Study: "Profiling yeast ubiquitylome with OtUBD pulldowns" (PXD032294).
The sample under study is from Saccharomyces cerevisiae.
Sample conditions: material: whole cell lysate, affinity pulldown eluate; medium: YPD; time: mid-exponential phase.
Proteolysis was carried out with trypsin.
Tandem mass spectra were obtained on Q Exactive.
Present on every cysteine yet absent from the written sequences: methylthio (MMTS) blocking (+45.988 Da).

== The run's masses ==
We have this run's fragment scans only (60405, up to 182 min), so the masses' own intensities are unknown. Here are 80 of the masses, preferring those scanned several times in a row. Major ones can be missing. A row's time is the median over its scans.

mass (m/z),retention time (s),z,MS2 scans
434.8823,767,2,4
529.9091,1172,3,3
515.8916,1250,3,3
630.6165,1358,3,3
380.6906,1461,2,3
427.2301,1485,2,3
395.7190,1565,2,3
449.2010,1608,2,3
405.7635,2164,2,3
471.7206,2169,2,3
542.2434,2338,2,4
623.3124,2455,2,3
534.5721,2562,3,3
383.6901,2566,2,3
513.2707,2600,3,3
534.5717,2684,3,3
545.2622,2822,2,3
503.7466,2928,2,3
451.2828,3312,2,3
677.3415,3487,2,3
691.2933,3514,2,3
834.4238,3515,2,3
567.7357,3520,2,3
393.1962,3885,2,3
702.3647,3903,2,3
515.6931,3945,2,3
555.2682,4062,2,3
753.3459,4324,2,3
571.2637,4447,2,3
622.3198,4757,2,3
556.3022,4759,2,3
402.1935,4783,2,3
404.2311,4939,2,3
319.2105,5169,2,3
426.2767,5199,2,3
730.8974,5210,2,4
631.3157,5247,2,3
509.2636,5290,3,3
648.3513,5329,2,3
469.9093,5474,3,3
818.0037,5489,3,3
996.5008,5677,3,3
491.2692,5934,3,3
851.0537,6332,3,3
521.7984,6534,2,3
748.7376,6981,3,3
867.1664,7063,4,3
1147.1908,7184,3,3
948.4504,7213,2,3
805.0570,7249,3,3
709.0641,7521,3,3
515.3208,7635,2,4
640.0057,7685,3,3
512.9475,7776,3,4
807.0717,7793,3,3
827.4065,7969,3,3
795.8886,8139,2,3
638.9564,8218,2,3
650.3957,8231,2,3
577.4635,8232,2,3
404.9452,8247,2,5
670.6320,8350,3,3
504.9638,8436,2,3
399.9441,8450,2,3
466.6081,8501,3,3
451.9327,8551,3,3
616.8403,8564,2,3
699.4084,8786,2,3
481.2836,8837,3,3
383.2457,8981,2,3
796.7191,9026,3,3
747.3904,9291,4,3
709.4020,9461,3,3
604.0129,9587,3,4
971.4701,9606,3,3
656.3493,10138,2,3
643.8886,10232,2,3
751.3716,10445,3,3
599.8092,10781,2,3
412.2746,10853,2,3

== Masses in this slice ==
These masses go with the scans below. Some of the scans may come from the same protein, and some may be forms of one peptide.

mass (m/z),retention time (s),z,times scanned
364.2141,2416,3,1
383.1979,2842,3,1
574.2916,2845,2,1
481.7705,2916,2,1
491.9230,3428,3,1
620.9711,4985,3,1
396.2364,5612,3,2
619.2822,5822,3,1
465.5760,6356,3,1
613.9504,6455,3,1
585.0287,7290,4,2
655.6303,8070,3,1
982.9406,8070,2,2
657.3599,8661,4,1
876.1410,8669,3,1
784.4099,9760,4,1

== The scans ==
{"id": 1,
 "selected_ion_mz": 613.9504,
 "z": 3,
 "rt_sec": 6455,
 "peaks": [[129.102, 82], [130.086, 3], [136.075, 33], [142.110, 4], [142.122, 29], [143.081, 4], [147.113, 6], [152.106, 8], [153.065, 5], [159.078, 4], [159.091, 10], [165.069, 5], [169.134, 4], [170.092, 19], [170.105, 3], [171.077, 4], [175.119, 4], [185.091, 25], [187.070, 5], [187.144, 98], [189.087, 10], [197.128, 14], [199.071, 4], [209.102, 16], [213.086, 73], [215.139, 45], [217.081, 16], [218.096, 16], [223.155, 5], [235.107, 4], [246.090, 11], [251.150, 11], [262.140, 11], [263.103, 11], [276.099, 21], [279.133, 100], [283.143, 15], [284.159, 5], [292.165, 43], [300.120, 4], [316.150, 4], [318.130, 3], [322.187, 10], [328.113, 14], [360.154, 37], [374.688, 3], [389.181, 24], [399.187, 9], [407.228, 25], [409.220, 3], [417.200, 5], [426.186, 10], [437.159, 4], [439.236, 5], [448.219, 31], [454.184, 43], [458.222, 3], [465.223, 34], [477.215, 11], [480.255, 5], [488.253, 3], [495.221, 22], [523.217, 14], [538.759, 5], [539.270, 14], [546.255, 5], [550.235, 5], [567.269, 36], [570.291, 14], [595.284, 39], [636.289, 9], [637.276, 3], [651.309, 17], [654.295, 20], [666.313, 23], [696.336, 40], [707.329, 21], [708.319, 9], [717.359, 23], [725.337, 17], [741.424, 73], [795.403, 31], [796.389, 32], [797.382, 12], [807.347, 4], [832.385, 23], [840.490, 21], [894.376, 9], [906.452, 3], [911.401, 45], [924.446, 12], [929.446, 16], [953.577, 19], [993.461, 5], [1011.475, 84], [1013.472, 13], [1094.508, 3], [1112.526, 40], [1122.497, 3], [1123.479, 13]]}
Matched peaks: imm(Y) (136.075), a2+ (218.096), b2+ (246.090), y2+ (279.133), int AHL (322.187), int DPD (328.113), int PDF (360.154), y3+ (407.228), int AHLS (409.220), b4-NH3+ (437.159), int FYK (439.236), b4+ (454.184), y7++ (465.223), int PDFY (523.217), a5+ (539.270), b5+ (567.269), y4+ (570.291), b6-H2O+ (636.289), b6-NH3+ (637.276), int PDFYK (651.309), b6+ (654.295), b7-H2O+ (707.329), y5+ (717.359), b7+ (725.337), y6+ (832.385), b9-NH3+ (894.376), b9+ (911.401), y7+ (929.446), b11+ (1123.479)
Shortlist:
#1 NMAHLSAADPDFYKPY: 99%
From: Pleiotropic ABC efflux transporter of multiple drugs (PDR5, P33302)

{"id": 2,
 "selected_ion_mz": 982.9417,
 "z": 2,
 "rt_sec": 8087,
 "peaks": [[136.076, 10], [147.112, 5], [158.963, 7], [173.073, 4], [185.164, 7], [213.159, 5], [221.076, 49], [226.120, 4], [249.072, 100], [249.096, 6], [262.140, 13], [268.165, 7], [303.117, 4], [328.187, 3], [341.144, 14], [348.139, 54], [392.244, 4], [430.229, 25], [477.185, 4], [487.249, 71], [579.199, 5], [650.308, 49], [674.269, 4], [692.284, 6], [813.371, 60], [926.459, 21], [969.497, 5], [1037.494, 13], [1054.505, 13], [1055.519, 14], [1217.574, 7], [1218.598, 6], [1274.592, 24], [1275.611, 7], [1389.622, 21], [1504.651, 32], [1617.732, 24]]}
Matched peaks: imm(Y) (136.076), y1+ (147.112), int VL-CO (185.164), int VL (213.159), a2+ (221.076), int GPA (226.120), b2+ (249.072), y2+ (262.140), int VLD (328.187), int GPAD (341.144), b3+ (348.139), y4+ (430.229), y5+ (487.249), y6+ (650.308), y7+ (813.371), y8+ (926.459), y9-NH3+ (1037.494), y9+ (1054.505), y10+ (1217.574), y11+ (1274.592), y12+ (1389.622), y13+ (1504.651), y14+ (1617.732)
Shortlist:
#1 VCVLDDGYQIYYGPADK: 99%
From: Pleiotropic ABC efflux transporter of multiple drugs (PDR5, P33302)

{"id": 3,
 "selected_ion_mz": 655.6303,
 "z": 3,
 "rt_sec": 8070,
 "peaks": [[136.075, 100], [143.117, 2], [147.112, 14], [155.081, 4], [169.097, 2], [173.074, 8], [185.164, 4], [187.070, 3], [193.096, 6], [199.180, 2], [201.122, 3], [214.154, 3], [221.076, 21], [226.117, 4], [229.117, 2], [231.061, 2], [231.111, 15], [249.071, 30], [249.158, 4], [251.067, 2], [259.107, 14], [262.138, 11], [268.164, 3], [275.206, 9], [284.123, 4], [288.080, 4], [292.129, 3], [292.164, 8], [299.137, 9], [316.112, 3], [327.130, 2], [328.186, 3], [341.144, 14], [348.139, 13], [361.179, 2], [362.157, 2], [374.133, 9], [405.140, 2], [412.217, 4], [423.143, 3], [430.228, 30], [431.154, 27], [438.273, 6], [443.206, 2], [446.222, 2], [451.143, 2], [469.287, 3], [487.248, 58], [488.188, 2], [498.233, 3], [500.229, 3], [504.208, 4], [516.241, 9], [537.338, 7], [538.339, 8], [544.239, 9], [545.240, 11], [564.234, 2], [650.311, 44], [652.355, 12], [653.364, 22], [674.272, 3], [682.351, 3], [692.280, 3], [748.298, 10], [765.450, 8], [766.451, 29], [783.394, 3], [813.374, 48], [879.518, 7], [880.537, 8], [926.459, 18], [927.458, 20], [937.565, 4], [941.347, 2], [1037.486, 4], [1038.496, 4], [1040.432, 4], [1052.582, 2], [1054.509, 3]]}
Same neutral mass as scan 2, in a different charge state and at about the same time. Recurring here: that scan's y1+, y2+, y4+, y5+, y6+, y7+, y8+ and y9+.
Matched peaks: imm(Y) (136.075), y1+ (147.112), int GP (155.081), int PA (169.097), int AD (187.070), int LD-CO (201.122), a2+ (221.076), int GPA (226.117), int LD (229.117), b2-H2O+ (231.061), b2+ (249.071), y2+ (262.138), int PAD (284.123), int DDG (288.080), int YQ (292.129), int YY-CO (299.137), int YY (327.130), int VLD (328.186), int GPAD (341.144), b3+ (348.139), int CVL (362.157), y4-H2O+ (412.217), y4+ (430.228), int DDGY (451.143), y5+ (487.248), y6+ (650.311), b7+ (748.298), y7+ (813.374), y8+ (926.459), y8+ iso1 (927.458), y9-NH3+ (1037.486), y9-NH3+ iso1 (1038.496), y9+ (1054.509)
Shortlist:
#1 VCVLDDGYQIYYGPADK: 99%
From: Pleiotropic ABC efflux transporter of multiple drugs (PDR5, P33302)

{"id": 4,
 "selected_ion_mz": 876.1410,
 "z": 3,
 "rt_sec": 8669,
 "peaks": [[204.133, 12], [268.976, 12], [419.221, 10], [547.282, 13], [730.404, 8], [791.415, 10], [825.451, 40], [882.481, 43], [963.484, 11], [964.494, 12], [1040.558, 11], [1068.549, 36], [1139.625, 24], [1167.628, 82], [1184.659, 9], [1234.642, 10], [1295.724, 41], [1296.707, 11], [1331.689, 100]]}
Matched peaks: y2+ (204.133), y5+ (419.221), y7+ (547.282), y16++ (730.404), y9+ (791.415), b7+ (825.451), b8+ (882.481), y11+ (963.484), y11+ iso1 (964.494), b19++ (1040.558), b9+ (1068.549), a10+ (1139.625), b10+ (1167.628), y14+ (1234.642), b11+ (1295.724), y15+ (1331.689)
Shortlist:
#1 RILNNVDGWVKPGTLTALMGASGAGK: 90%
From: Pleiotropic ABC efflux transporter of multiple drugs (PDR5, P33302) (or a close relative)

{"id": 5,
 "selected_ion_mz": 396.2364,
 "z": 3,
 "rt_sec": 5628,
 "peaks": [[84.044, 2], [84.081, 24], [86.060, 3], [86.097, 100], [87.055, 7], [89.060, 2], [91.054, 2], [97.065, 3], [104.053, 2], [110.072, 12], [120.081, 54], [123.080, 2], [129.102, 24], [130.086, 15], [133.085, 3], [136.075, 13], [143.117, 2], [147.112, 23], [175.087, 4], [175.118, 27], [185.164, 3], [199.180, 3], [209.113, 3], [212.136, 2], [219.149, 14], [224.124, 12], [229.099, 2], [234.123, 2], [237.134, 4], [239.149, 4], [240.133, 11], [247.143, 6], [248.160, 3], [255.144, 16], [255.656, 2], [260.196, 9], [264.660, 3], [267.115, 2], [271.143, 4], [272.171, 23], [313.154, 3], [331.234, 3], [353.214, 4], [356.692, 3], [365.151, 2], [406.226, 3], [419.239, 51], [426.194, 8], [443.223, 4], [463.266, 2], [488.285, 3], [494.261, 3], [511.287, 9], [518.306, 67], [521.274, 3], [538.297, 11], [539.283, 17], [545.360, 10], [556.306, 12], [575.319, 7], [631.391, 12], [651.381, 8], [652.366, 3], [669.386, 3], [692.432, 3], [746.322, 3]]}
Matched peaks: imm(E-H2O) (84.044), imm(K-NH3) (84.081), imm(L/I) (86.097), b2-H2O++ (120.081), y1+ (175.118), int VF-CO (219.149), b2-H2O+ (239.149), b2-NH3+ (240.133), int VF (247.143), y2-NH3+ (255.144), y2+ (272.171), y3+ (419.239), b4-NH3+ (426.194), b4+ (443.223), y4+ (518.306), b5-H2O+ (538.297), b5-NH3+ (539.283), b5+ (556.306), y5+ (631.391), b6-H2O+ (651.381), b6-NH3+ (652.366), b6+ (669.386)
Shortlist:
#1 QKGEILVFPR: 99%
From: Pleiotropic ABC efflux transporter of multiple drugs (PDR5, P33302)

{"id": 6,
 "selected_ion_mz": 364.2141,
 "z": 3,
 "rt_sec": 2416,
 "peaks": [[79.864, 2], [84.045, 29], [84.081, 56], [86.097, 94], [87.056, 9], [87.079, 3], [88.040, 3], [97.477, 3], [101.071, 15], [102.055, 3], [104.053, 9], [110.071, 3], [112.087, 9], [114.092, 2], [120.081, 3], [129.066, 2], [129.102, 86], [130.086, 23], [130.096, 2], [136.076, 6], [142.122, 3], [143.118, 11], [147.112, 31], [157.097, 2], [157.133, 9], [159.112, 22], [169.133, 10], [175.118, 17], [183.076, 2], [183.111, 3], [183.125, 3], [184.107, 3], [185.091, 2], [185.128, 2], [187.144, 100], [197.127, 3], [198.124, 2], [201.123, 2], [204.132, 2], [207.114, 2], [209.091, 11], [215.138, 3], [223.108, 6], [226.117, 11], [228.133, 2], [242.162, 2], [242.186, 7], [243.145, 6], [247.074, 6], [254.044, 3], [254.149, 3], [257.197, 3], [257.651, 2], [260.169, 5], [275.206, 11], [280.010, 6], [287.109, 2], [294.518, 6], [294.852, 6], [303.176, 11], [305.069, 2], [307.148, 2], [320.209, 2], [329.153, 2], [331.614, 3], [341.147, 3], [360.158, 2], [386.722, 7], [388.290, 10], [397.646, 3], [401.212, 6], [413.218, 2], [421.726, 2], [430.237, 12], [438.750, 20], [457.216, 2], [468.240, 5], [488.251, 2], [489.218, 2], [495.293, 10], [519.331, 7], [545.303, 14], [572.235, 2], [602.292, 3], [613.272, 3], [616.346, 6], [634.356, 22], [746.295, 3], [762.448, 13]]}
Matched peaks: imm(K-NH3) (84.081), imm(L/I) (86.097), imm(N) (87.056), imm(D) (88.040), imm(M) (104.053), y1-H2O+ (129.102), y1-NH3+ (130.086), y1+ (147.112), a2+ (187.144), b2-H2O+ (197.127), b2+ (215.138), int LN (228.133), int LK (242.186), int NK (243.145), int DM (247.074), y2-H2O+ (257.197), y4++ (260.169), y2+ (275.206), int DML (360.158), y3+ (388.290), y7-NH3++ (430.237), y7++ (438.750), int KDML (488.251), y8++ (495.293), y4+ (519.331), y5-H2O+ (616.346), y5+ (634.356), y6+ (762.448)
Shortlist:
#1 TLNKDMLKK: 99%
From: Pleiotropic ABC efflux transporter of multiple drugs (PDR5, P33302)

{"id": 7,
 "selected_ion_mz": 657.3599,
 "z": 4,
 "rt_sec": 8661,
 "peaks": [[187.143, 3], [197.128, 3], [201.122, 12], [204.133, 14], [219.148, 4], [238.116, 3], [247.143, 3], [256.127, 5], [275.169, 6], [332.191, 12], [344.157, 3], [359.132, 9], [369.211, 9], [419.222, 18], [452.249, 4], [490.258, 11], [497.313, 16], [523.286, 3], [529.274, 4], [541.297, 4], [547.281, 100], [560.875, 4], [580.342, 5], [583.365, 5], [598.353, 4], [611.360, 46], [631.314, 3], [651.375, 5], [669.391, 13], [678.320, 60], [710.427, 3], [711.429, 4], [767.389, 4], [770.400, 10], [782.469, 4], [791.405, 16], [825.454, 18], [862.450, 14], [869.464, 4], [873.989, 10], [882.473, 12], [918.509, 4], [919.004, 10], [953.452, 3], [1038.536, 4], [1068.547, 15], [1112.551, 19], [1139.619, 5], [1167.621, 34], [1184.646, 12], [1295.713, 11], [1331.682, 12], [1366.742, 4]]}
Same neutral mass as scan 4, in a different charge state and at about the same time. The peaks in common include scan 4's b9+, b10+, b11+, y2+, y5+, y7+, y9+ and y15+.
Matched peaks: y2+ (204.133), int PGT-H2O (238.116), int PGT (256.127), y3+ (275.169), y4+ (332.191), int DGW (359.132), int PGTL (369.211), y5+ (419.222), y6+ (490.258), b4+ (497.313), y7-H2O+ (529.274), int PGTLTA (541.297), y7+ (547.281), a5+ (583.365), b5+ (611.360), y8+ (678.320), b6+ (710.427), y9+ (791.405), b7+ (825.454), b16-H2O++ (873.989), b8+ (882.473), b17++ (918.509), b9+ (1068.547), a10+ (1139.619), b10+ (1167.621), b11+ (1295.713), y15+ (1331.682)
Shortlist:
#1 RILNNVDGWVKPGTLTALMGASGAGK: 99%
From: Pleiotropic ABC efflux transporter of multiple drugs (PDR5, P33302) (or a close relative)

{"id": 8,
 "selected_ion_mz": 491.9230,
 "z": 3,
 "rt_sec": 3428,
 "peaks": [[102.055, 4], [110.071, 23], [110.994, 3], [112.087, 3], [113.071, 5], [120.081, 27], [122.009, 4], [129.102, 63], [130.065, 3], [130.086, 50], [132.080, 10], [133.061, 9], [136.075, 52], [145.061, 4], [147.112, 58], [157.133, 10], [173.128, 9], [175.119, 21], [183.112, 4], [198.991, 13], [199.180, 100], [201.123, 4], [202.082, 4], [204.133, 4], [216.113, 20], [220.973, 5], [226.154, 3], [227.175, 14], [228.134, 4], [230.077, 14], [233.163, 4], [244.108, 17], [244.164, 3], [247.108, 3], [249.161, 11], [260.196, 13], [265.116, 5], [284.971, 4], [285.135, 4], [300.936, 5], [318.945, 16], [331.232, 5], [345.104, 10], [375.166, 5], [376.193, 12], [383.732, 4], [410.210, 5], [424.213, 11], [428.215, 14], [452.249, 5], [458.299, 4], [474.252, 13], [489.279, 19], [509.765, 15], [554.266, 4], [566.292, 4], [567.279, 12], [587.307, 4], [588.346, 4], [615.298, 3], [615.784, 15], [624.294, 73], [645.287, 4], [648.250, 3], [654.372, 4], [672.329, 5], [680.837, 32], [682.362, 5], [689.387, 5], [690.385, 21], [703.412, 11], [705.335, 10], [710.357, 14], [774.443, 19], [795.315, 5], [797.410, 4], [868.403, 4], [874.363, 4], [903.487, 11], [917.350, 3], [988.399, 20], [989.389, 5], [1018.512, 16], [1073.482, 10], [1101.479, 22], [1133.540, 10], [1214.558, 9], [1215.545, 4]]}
Matched peaks: imm(E) (102.055), imm(R-NH3) (112.087), y1-H2O+ (129.102), y1-NH3+ (130.086), y1+ (147.112), a2+ (199.180), int ND-CO (202.082), b2+ (227.175), int LN (228.134), int ND (230.077), y2+ (260.196), y3+ (331.232), int NDD (345.104), y8++ (452.249), y9++ (509.765), y10++ (567.279), y11-H2O++ (615.298), y11-NH3++ (615.784), y11++ (624.294), y12-NH3++ (672.329), y12++ (680.837), y6+ (703.412), y7+ (774.443), y8+ (903.487), y9+ (1018.512), y10+ (1133.540), b11+ (1214.558)
Shortlist:
#1 LLNDDEASREAIK: 99%
From: Pleiotropic ABC efflux transporter of multiple drugs (PDR5, P33302)

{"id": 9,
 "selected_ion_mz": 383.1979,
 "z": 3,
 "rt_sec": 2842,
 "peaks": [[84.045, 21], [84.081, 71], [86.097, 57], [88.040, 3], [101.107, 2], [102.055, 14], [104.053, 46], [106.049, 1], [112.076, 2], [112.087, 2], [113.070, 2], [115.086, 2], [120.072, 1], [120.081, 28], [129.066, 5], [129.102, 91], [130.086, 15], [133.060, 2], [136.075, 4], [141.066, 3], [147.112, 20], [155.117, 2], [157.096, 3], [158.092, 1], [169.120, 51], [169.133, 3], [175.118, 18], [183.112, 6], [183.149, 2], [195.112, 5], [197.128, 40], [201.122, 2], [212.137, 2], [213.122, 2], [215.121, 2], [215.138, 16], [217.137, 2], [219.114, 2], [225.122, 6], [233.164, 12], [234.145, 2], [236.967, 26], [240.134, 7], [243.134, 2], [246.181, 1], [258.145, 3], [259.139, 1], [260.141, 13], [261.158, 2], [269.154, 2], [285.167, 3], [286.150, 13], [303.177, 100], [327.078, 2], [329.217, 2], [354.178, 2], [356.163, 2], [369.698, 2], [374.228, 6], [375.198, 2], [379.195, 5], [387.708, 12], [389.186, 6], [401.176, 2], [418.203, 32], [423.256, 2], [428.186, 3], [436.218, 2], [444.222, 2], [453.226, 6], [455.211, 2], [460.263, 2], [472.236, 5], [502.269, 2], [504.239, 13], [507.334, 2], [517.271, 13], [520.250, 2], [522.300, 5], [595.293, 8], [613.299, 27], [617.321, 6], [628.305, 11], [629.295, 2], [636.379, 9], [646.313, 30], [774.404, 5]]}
Matched peaks: imm(E-H2O) (84.045), imm(K-NH3) (84.081), imm(L/I) (86.097), imm(D) (88.040), imm(K) (101.107), a1+ (102.055), imm(M) (104.053), imm(R-NH3) (112.087), y1-NH3+ (158.092), y1+ (175.118), a2+ (215.138), b2-H2O+ (225.122), int KE-H2O (240.134), b2+ (243.134), int KE (258.145), y4++ (259.139), int MK (260.141), y2-H2O+ (285.167), y2-NH3+ (286.150), y2+ (303.177), b3-H2O+ (356.163), y6-NH3++ (379.195), y6++ (387.708), int MKE (389.186), y3-NH3+ (401.176), y3+ (418.203), y7-H2O++ (444.222), y7++ (453.226), int KEVD (472.236), b4+ (502.269), y4+ (517.271), b5-H2O+ (613.299), y5-H2O+ (628.305), y5+ (646.313), y6+ (774.404)
Shortlist:
#1 ELMKEVDQR: 99%
From: Pleiotropic ABC efflux transporter of multiple drugs (PDR5, P33302)

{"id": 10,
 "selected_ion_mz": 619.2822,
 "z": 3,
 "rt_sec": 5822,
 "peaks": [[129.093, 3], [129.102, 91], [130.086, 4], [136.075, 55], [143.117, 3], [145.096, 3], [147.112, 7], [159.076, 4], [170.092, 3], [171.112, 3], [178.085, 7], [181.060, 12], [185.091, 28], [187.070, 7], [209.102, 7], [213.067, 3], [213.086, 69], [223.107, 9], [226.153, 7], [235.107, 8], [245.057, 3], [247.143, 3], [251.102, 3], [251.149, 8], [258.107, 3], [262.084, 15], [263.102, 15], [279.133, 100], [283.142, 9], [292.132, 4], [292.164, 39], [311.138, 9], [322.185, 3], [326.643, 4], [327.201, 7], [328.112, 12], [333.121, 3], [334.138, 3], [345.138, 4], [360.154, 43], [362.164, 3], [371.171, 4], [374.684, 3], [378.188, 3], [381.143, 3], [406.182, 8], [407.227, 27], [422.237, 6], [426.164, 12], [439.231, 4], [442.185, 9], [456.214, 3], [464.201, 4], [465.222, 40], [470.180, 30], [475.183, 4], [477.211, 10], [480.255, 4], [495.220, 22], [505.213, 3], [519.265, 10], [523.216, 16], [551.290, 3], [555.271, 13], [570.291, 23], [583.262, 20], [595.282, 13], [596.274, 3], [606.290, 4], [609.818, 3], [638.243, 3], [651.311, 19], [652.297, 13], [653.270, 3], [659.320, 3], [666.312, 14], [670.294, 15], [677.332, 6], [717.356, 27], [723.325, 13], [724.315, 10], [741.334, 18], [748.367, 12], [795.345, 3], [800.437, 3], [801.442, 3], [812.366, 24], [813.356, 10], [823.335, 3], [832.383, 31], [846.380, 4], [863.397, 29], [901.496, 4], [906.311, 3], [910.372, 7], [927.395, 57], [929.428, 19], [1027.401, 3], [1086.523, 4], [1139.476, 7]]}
Compared with scan 1, the neutral mass is about 16.00 Da heavier. The peaks in common include that scan's y2+, y3+, y4+, y5+, y6+, y7+ and y7++. Moved by the same mass: that scan's b2+ to 262.084, b4+ to 470.180, b5+ to 583.262, b6+ to 670.294, b7+ to 741.334.
Matched peaks: imm(Y) (136.075), int SA (159.076), int DP-CO (185.091), int AD (187.070), int AH (209.102), int DP (213.086), int KP (226.153), int DF-CO (235.107), b2-NH3+ (245.057), int HL (251.149), int AAD (258.107), b2+ (262.084), int DF (263.102), y2+ (279.133), int FY-CO (283.142), b5++ (292.132), int YK (292.164), int FY (311.138), int AHL (322.185), b6-H2O++ (326.643), int DPD (328.112), b3+ (333.121), int SAAD (345.138), int PDF (360.154), b7-H2O++ (362.164), b7++ (371.171), b4-CH4SO+ (406.182), y3+ (407.227), int DFY (426.164), int FYK (439.231), a4+ (442.185), y7-H2O++ (456.214), b9++ (464.201), y7++ (465.222), b4+ (470.180), int DPDF (475.183), b5-CH4SO+ (519.265), int PDFY (523.216), a5+ (555.271), y4+ (570.291), b5+ (583.262), int PDFYK (651.311), b6-NH3+ (653.270), b6+ (670.294), b7-CH4SO+ (677.332), y5+ (717.356), b7-H2O+ (723.325), b7+ (741.334), b8-CH4SO+ (748.367), b8-NH3+ (795.345), b8+ (812.366), y6+ (832.383), b9-CH4SO+ (863.397), b9-NH3+ (910.372), b9+ (927.395), y7+ (929.428), b11+ (1139.476)
Shortlist:
#1 NM[+15.9949]AHLSAADPDFYKPY: 99%
From: Pleiotropic ABC efflux transporter of multiple drugs (PDR5, P33302)

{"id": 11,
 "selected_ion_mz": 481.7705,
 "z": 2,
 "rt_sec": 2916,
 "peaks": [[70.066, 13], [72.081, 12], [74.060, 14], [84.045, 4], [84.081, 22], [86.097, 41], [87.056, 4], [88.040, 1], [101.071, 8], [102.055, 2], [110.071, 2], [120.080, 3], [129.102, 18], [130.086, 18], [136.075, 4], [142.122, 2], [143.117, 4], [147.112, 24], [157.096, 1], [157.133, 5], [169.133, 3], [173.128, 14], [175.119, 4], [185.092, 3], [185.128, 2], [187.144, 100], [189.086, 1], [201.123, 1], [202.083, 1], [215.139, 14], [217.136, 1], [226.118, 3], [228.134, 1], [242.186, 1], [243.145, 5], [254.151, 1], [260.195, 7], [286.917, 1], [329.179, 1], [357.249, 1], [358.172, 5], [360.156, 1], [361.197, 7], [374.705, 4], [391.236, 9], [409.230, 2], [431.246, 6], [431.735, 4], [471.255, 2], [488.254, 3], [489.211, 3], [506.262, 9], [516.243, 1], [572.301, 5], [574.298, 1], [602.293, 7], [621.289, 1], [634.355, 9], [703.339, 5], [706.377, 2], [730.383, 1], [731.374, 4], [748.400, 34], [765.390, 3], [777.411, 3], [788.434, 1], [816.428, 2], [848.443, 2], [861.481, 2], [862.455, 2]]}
Against scan 6, this peptide measures about 128.09 Da lighter. Shared peaks include scan 6's b2+ and y1+. Moved by the same mass, divided by the ion's charge: scan 6's y3+ to 260.195 (y2+ here), y4+ to 391.236 (y3+ here), y5+ to 506.262 (y4+ here), y6+ to 634.355 (y5+ here), y7++ to 374.705 (y6++ here).
Matched peaks: a1+ (74.060), imm(K-NH3) (84.081), imm(L/I) (86.097), imm(N) (87.056), imm(D) (88.040), y1-H2O+ (129.102), y1-NH3+ (130.086), y1+ (147.112), a2+ (187.144), b2+ (215.139), int LN (228.134), y2-H2O+ (242.186), int NK (243.145), y2+ (260.195), b3+ (329.179), int NKD (358.172), int DML (360.156), y6++ (374.705), y3+ (391.236), y7++ (431.246), int LNKD (471.255), y4-H2O+ (488.254), int NKDM (489.211), y4+ (506.262), b5+ (572.301), y5+ (634.355), b6+ (703.339), y6-H2O+ (730.383), y6-NH3+ (731.374), y6+ (748.400), a7+ (788.434), b7+ (816.428), y7+ (861.481)
Shortlist:
#1 TLNKDMLK: 99%
From: Pleiotropic ABC efflux transporter of multiple drugs (PDR5, P33302)

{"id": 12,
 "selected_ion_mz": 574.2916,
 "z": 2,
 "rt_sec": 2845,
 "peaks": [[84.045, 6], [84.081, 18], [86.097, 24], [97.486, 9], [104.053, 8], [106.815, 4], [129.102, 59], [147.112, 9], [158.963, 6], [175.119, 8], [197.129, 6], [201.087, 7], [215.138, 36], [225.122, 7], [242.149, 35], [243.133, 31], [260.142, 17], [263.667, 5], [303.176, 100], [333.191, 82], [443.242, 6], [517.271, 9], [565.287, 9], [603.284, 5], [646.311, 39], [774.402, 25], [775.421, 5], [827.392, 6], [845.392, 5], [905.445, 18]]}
The same neutral mass as scan 9, at another charge and at about the same time. Recurring here: scan 9's b2+, y1+, y2+, y4+, y5+ and y6+.
Matched peaks: imm(E-H2O) (84.045), imm(K-NH3) (84.081), imm(L/I) (86.097), imm(M) (104.053), y1+ (175.119), a2+ (215.138), b2-H2O+ (225.122), b2+ (243.133), int MK (260.142), y2+ (303.176), y4+ (517.271), parent-H2O++ (565.287), y5+ (646.311), y6+ (774.402), b7-H2O+ (827.392), b7+ (845.392), y7+ (905.445)
Shortlist:
#1 ELMKEVDQR: 99%
From: Pleiotropic ABC efflux transporter of multiple drugs (PDR5, P33302)

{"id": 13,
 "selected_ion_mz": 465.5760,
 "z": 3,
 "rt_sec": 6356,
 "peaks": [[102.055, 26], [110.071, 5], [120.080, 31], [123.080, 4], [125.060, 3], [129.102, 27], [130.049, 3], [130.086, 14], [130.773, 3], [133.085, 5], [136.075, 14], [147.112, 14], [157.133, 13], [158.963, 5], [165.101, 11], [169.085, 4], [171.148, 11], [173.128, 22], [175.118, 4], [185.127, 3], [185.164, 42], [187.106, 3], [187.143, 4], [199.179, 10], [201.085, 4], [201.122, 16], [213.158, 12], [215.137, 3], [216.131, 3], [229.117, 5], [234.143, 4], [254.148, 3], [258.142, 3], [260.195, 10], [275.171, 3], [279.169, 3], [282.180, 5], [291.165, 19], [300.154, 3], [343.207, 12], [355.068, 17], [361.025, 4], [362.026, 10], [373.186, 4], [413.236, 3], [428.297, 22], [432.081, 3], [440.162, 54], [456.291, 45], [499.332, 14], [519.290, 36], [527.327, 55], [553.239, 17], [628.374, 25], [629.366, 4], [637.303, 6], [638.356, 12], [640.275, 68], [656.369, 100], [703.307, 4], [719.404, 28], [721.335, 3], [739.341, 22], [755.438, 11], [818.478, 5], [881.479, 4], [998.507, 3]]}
Matched peaks: imm(E) (102.055), b2-NH3++ (120.080), y1-H2O+ (129.102), y1-NH3+ (130.086), y1+ (147.112), int IA-CO (157.133), int SI-CO (173.128), int IA (185.127), int VS (187.106), int AE (201.085), int SI (201.122), y2-H2O+ (216.131), int EV (229.117), y2+ (234.143), y3+ (291.165), int AEV (300.154), b3+ (343.207), int IAEV (413.236), a4+ (428.297), y4+ (440.162), b4+ (456.291), a5+ (499.332), b5+ (527.327), y5+ (553.239), a6+ (628.374), b6-H2O+ (638.356), y6+ (640.275), b6+ (656.369), y7-H2O+ (721.335), y7+ (739.341), b7+ (755.438)
Shortlist:
#1 RVSIAEVSICGSK: 99%
From: Pleiotropic ABC efflux transporter of multiple drugs (PDR5, P33302) (or a close relative)

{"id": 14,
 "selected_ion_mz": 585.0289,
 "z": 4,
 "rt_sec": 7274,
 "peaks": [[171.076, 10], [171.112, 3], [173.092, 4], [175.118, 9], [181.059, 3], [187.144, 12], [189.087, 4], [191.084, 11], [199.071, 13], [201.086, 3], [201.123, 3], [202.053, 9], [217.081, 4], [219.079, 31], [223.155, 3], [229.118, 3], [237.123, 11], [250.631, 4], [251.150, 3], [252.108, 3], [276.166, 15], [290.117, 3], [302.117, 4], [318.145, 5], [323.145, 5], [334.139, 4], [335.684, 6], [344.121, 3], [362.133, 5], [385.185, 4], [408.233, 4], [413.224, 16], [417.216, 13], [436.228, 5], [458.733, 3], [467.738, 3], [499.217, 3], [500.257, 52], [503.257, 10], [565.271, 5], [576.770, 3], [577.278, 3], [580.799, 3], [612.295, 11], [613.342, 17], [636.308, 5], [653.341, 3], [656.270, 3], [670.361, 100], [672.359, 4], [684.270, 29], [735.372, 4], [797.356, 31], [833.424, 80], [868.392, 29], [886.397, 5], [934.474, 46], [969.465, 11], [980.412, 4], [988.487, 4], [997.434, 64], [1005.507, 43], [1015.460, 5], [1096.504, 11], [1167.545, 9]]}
Matched peaks: int VA (171.112), int AT (173.092), y1+ (175.118), a2+ (189.087), int AM[+15.9949]-CO (191.084), b2-H2O+ (199.071), int AE (201.086), int LS (201.123), b2+ (217.081), int AM[+15.9949] (219.079), int HL-CO (223.155), int EV (229.118), y4++ (250.631), int HL (251.150), int NH (252.108), y2+ (276.166), int AM[+15.9949]A (290.117), int VAM[+15.9949] (318.145), int ANH (323.145), y6++ (335.684), b3-H2O+ (362.133), y3+ (413.224), y7++ (417.216), int ANHL (436.228), y8-H2O++ (458.733), y8++ (467.738), b9-H2O++ (499.217), y4+ (500.257), y9++ (503.257), y10++ (576.770), y11++ (612.295), y5+ (613.342), y6-NH3+ (653.341), y6+ (670.361), b6-H2O+ (684.270), b7-H2O+ (797.356), y7+ (833.424), b8-H2O+ (868.392), b8+ (886.397), y8+ (934.474), y9-NH3+ (988.487), b9-H2O+ (997.434), y9+ (1005.507), b10-H2O+ (1096.504), b11-H2O+ (1167.545)
Shortlist:
#1 ESYANHLAEVAM[+15.9949]ATYGLSHTR: 99%
From: Pleiotropic ABC efflux transporter of multiple drugs (PDR5, P33302)

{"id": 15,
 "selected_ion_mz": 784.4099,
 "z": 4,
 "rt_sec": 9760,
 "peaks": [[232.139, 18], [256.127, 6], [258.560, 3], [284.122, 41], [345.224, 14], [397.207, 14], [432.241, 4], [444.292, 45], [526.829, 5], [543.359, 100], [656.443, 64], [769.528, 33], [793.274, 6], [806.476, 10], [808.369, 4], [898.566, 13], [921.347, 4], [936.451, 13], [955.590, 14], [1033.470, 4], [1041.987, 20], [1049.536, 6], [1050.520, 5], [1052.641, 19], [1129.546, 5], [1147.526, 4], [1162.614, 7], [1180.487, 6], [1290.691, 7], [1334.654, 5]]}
Matched peaks: y2+ (232.139), int PGE (284.122), y3+ (345.224), int PGEL (397.207), y4+ (444.292), y10++ (526.829), y5+ (543.359), y6+ (656.443), y7+ (769.528), b7+ (808.369), y8+ (898.566), b8+ (936.451), y9+ (955.590), b18-NH3++ (1033.470), b18++ (1041.987), b9+ (1049.536), y10+ (1052.641), b10+ (1162.614), b11+ (1290.691)
Shortlist:
#1 SKETNTFQILKPM[+15.9949]DGCLNPGELLVVLGR: 98%
From: Pleiotropic ABC efflux transporter of multiple drugs (PDR5, P33302)

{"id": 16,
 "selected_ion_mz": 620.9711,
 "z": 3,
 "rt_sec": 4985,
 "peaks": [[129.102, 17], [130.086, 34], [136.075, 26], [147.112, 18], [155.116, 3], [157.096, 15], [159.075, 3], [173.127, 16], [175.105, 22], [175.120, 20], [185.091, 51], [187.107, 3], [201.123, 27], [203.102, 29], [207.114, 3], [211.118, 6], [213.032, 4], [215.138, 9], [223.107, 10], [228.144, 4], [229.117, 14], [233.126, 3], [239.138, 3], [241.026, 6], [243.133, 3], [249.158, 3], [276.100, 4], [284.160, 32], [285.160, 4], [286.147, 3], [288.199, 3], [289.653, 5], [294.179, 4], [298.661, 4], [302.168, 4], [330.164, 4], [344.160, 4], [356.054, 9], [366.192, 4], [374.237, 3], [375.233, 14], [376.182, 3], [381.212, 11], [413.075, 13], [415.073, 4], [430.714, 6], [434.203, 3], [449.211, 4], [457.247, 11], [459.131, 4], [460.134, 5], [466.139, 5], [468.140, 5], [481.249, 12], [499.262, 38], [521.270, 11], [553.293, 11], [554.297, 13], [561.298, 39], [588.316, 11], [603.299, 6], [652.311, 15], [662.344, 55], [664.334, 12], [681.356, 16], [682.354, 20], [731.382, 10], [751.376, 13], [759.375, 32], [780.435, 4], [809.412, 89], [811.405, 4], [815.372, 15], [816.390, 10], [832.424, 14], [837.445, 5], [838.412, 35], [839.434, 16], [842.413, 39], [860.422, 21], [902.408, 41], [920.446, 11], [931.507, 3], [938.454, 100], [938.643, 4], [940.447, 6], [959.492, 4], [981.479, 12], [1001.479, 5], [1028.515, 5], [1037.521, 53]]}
Matched peaks: y1-H2O+ (129.102), y1-NH3+ (130.086), imm(Y) (136.075), y1+ (147.112), b2-NH3+ (211.118), b2+ (228.144), b6-H2O++ (289.653), b6++ (298.661), y3+ (374.237), b8++ (430.714), b5-H2O+ (481.249), b5+ (499.262), y4+ (521.270), y5-CH4SO+ (588.316), y5+ (652.311), a7+ (731.382), y6-CH4SO+ (751.376), b7+ (759.375), y6+ (815.372), a8+ (832.424), y7-CH4SO+ (838.412), b8-H2O+ (842.413), b8+ (860.422), y7+ (902.408), b9+ (959.492), y8+ (1001.479), b10-H2O+ (1028.515)
Shortlist:
#1 ARPSSPYTVSYMM[+15.9949]QVK: 95%
From: Pleiotropic ABC efflux transporter of multiple drugs (PDR5, P33302)
Another precursor seems to contribute: TTVEFTGESLR (2+), giving b2+ (203.102), y2+ (288.199), b3+ (302.168), y3+ (375.233), y5+ (561.298), y6+ (662.344), y7+ (809.412), y8+ (938.454), y9+ (1037.521)

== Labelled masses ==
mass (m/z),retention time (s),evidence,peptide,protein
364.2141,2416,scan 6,TLNKDMLKK,PDR5
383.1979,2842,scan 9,ELMKEVDQR,PDR5
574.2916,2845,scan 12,ELMKEVDQR,PDR5
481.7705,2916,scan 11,TLNKDMLK,PDR5
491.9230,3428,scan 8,LLNDDEASREAIK,PDR5
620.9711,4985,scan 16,ARPSSPYTVSYMM[+15.9949]QVK,PDR5
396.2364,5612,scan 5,QKGEILVFPR,PDR5
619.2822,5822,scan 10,NM[+15.9949]AHLSAADPDFYKPY,PDR5
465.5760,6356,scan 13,RVSIAEVSICGSK,PDR5 (or a close relative)
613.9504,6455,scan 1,NMAHLSAADPDFYKPY,PDR5
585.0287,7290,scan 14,ESYANHLAEVAM[+15.9949]ATYGLSHTR,PDR5
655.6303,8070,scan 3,VCVLDDGYQIYYGPADK,PDR5
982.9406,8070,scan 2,VCVLDDGYQIYYGPADK,PDR5
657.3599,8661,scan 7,RILNNVDGWVKPGTLTALMGASGAGK,PDR5 (or a close relative)
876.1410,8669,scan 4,RILNNVDGWVKPGTLTALMGASGAGK,PDR5 (or a close relative)
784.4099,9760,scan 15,SKETNTFQILKPM[+15.9949]DGCLNPGELLVVLGR,PDR5

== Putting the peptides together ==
- Scans 1, 2, 3, 4, 5, 6, 7, 8, 9, 10, 11, 12, 13, 14, 15 and 16: 12 peptides of Pleiotropic ABC efflux transporter of multiple drugs (PDR5, P33302). These scans cover residues 110-125, 167-194, 277-297, 316-328, 380-396, 428-436, 459-480, 491-506, 801-810 and 886-911 of its 1511 residues. 2 of the peptides could also come from a close relative.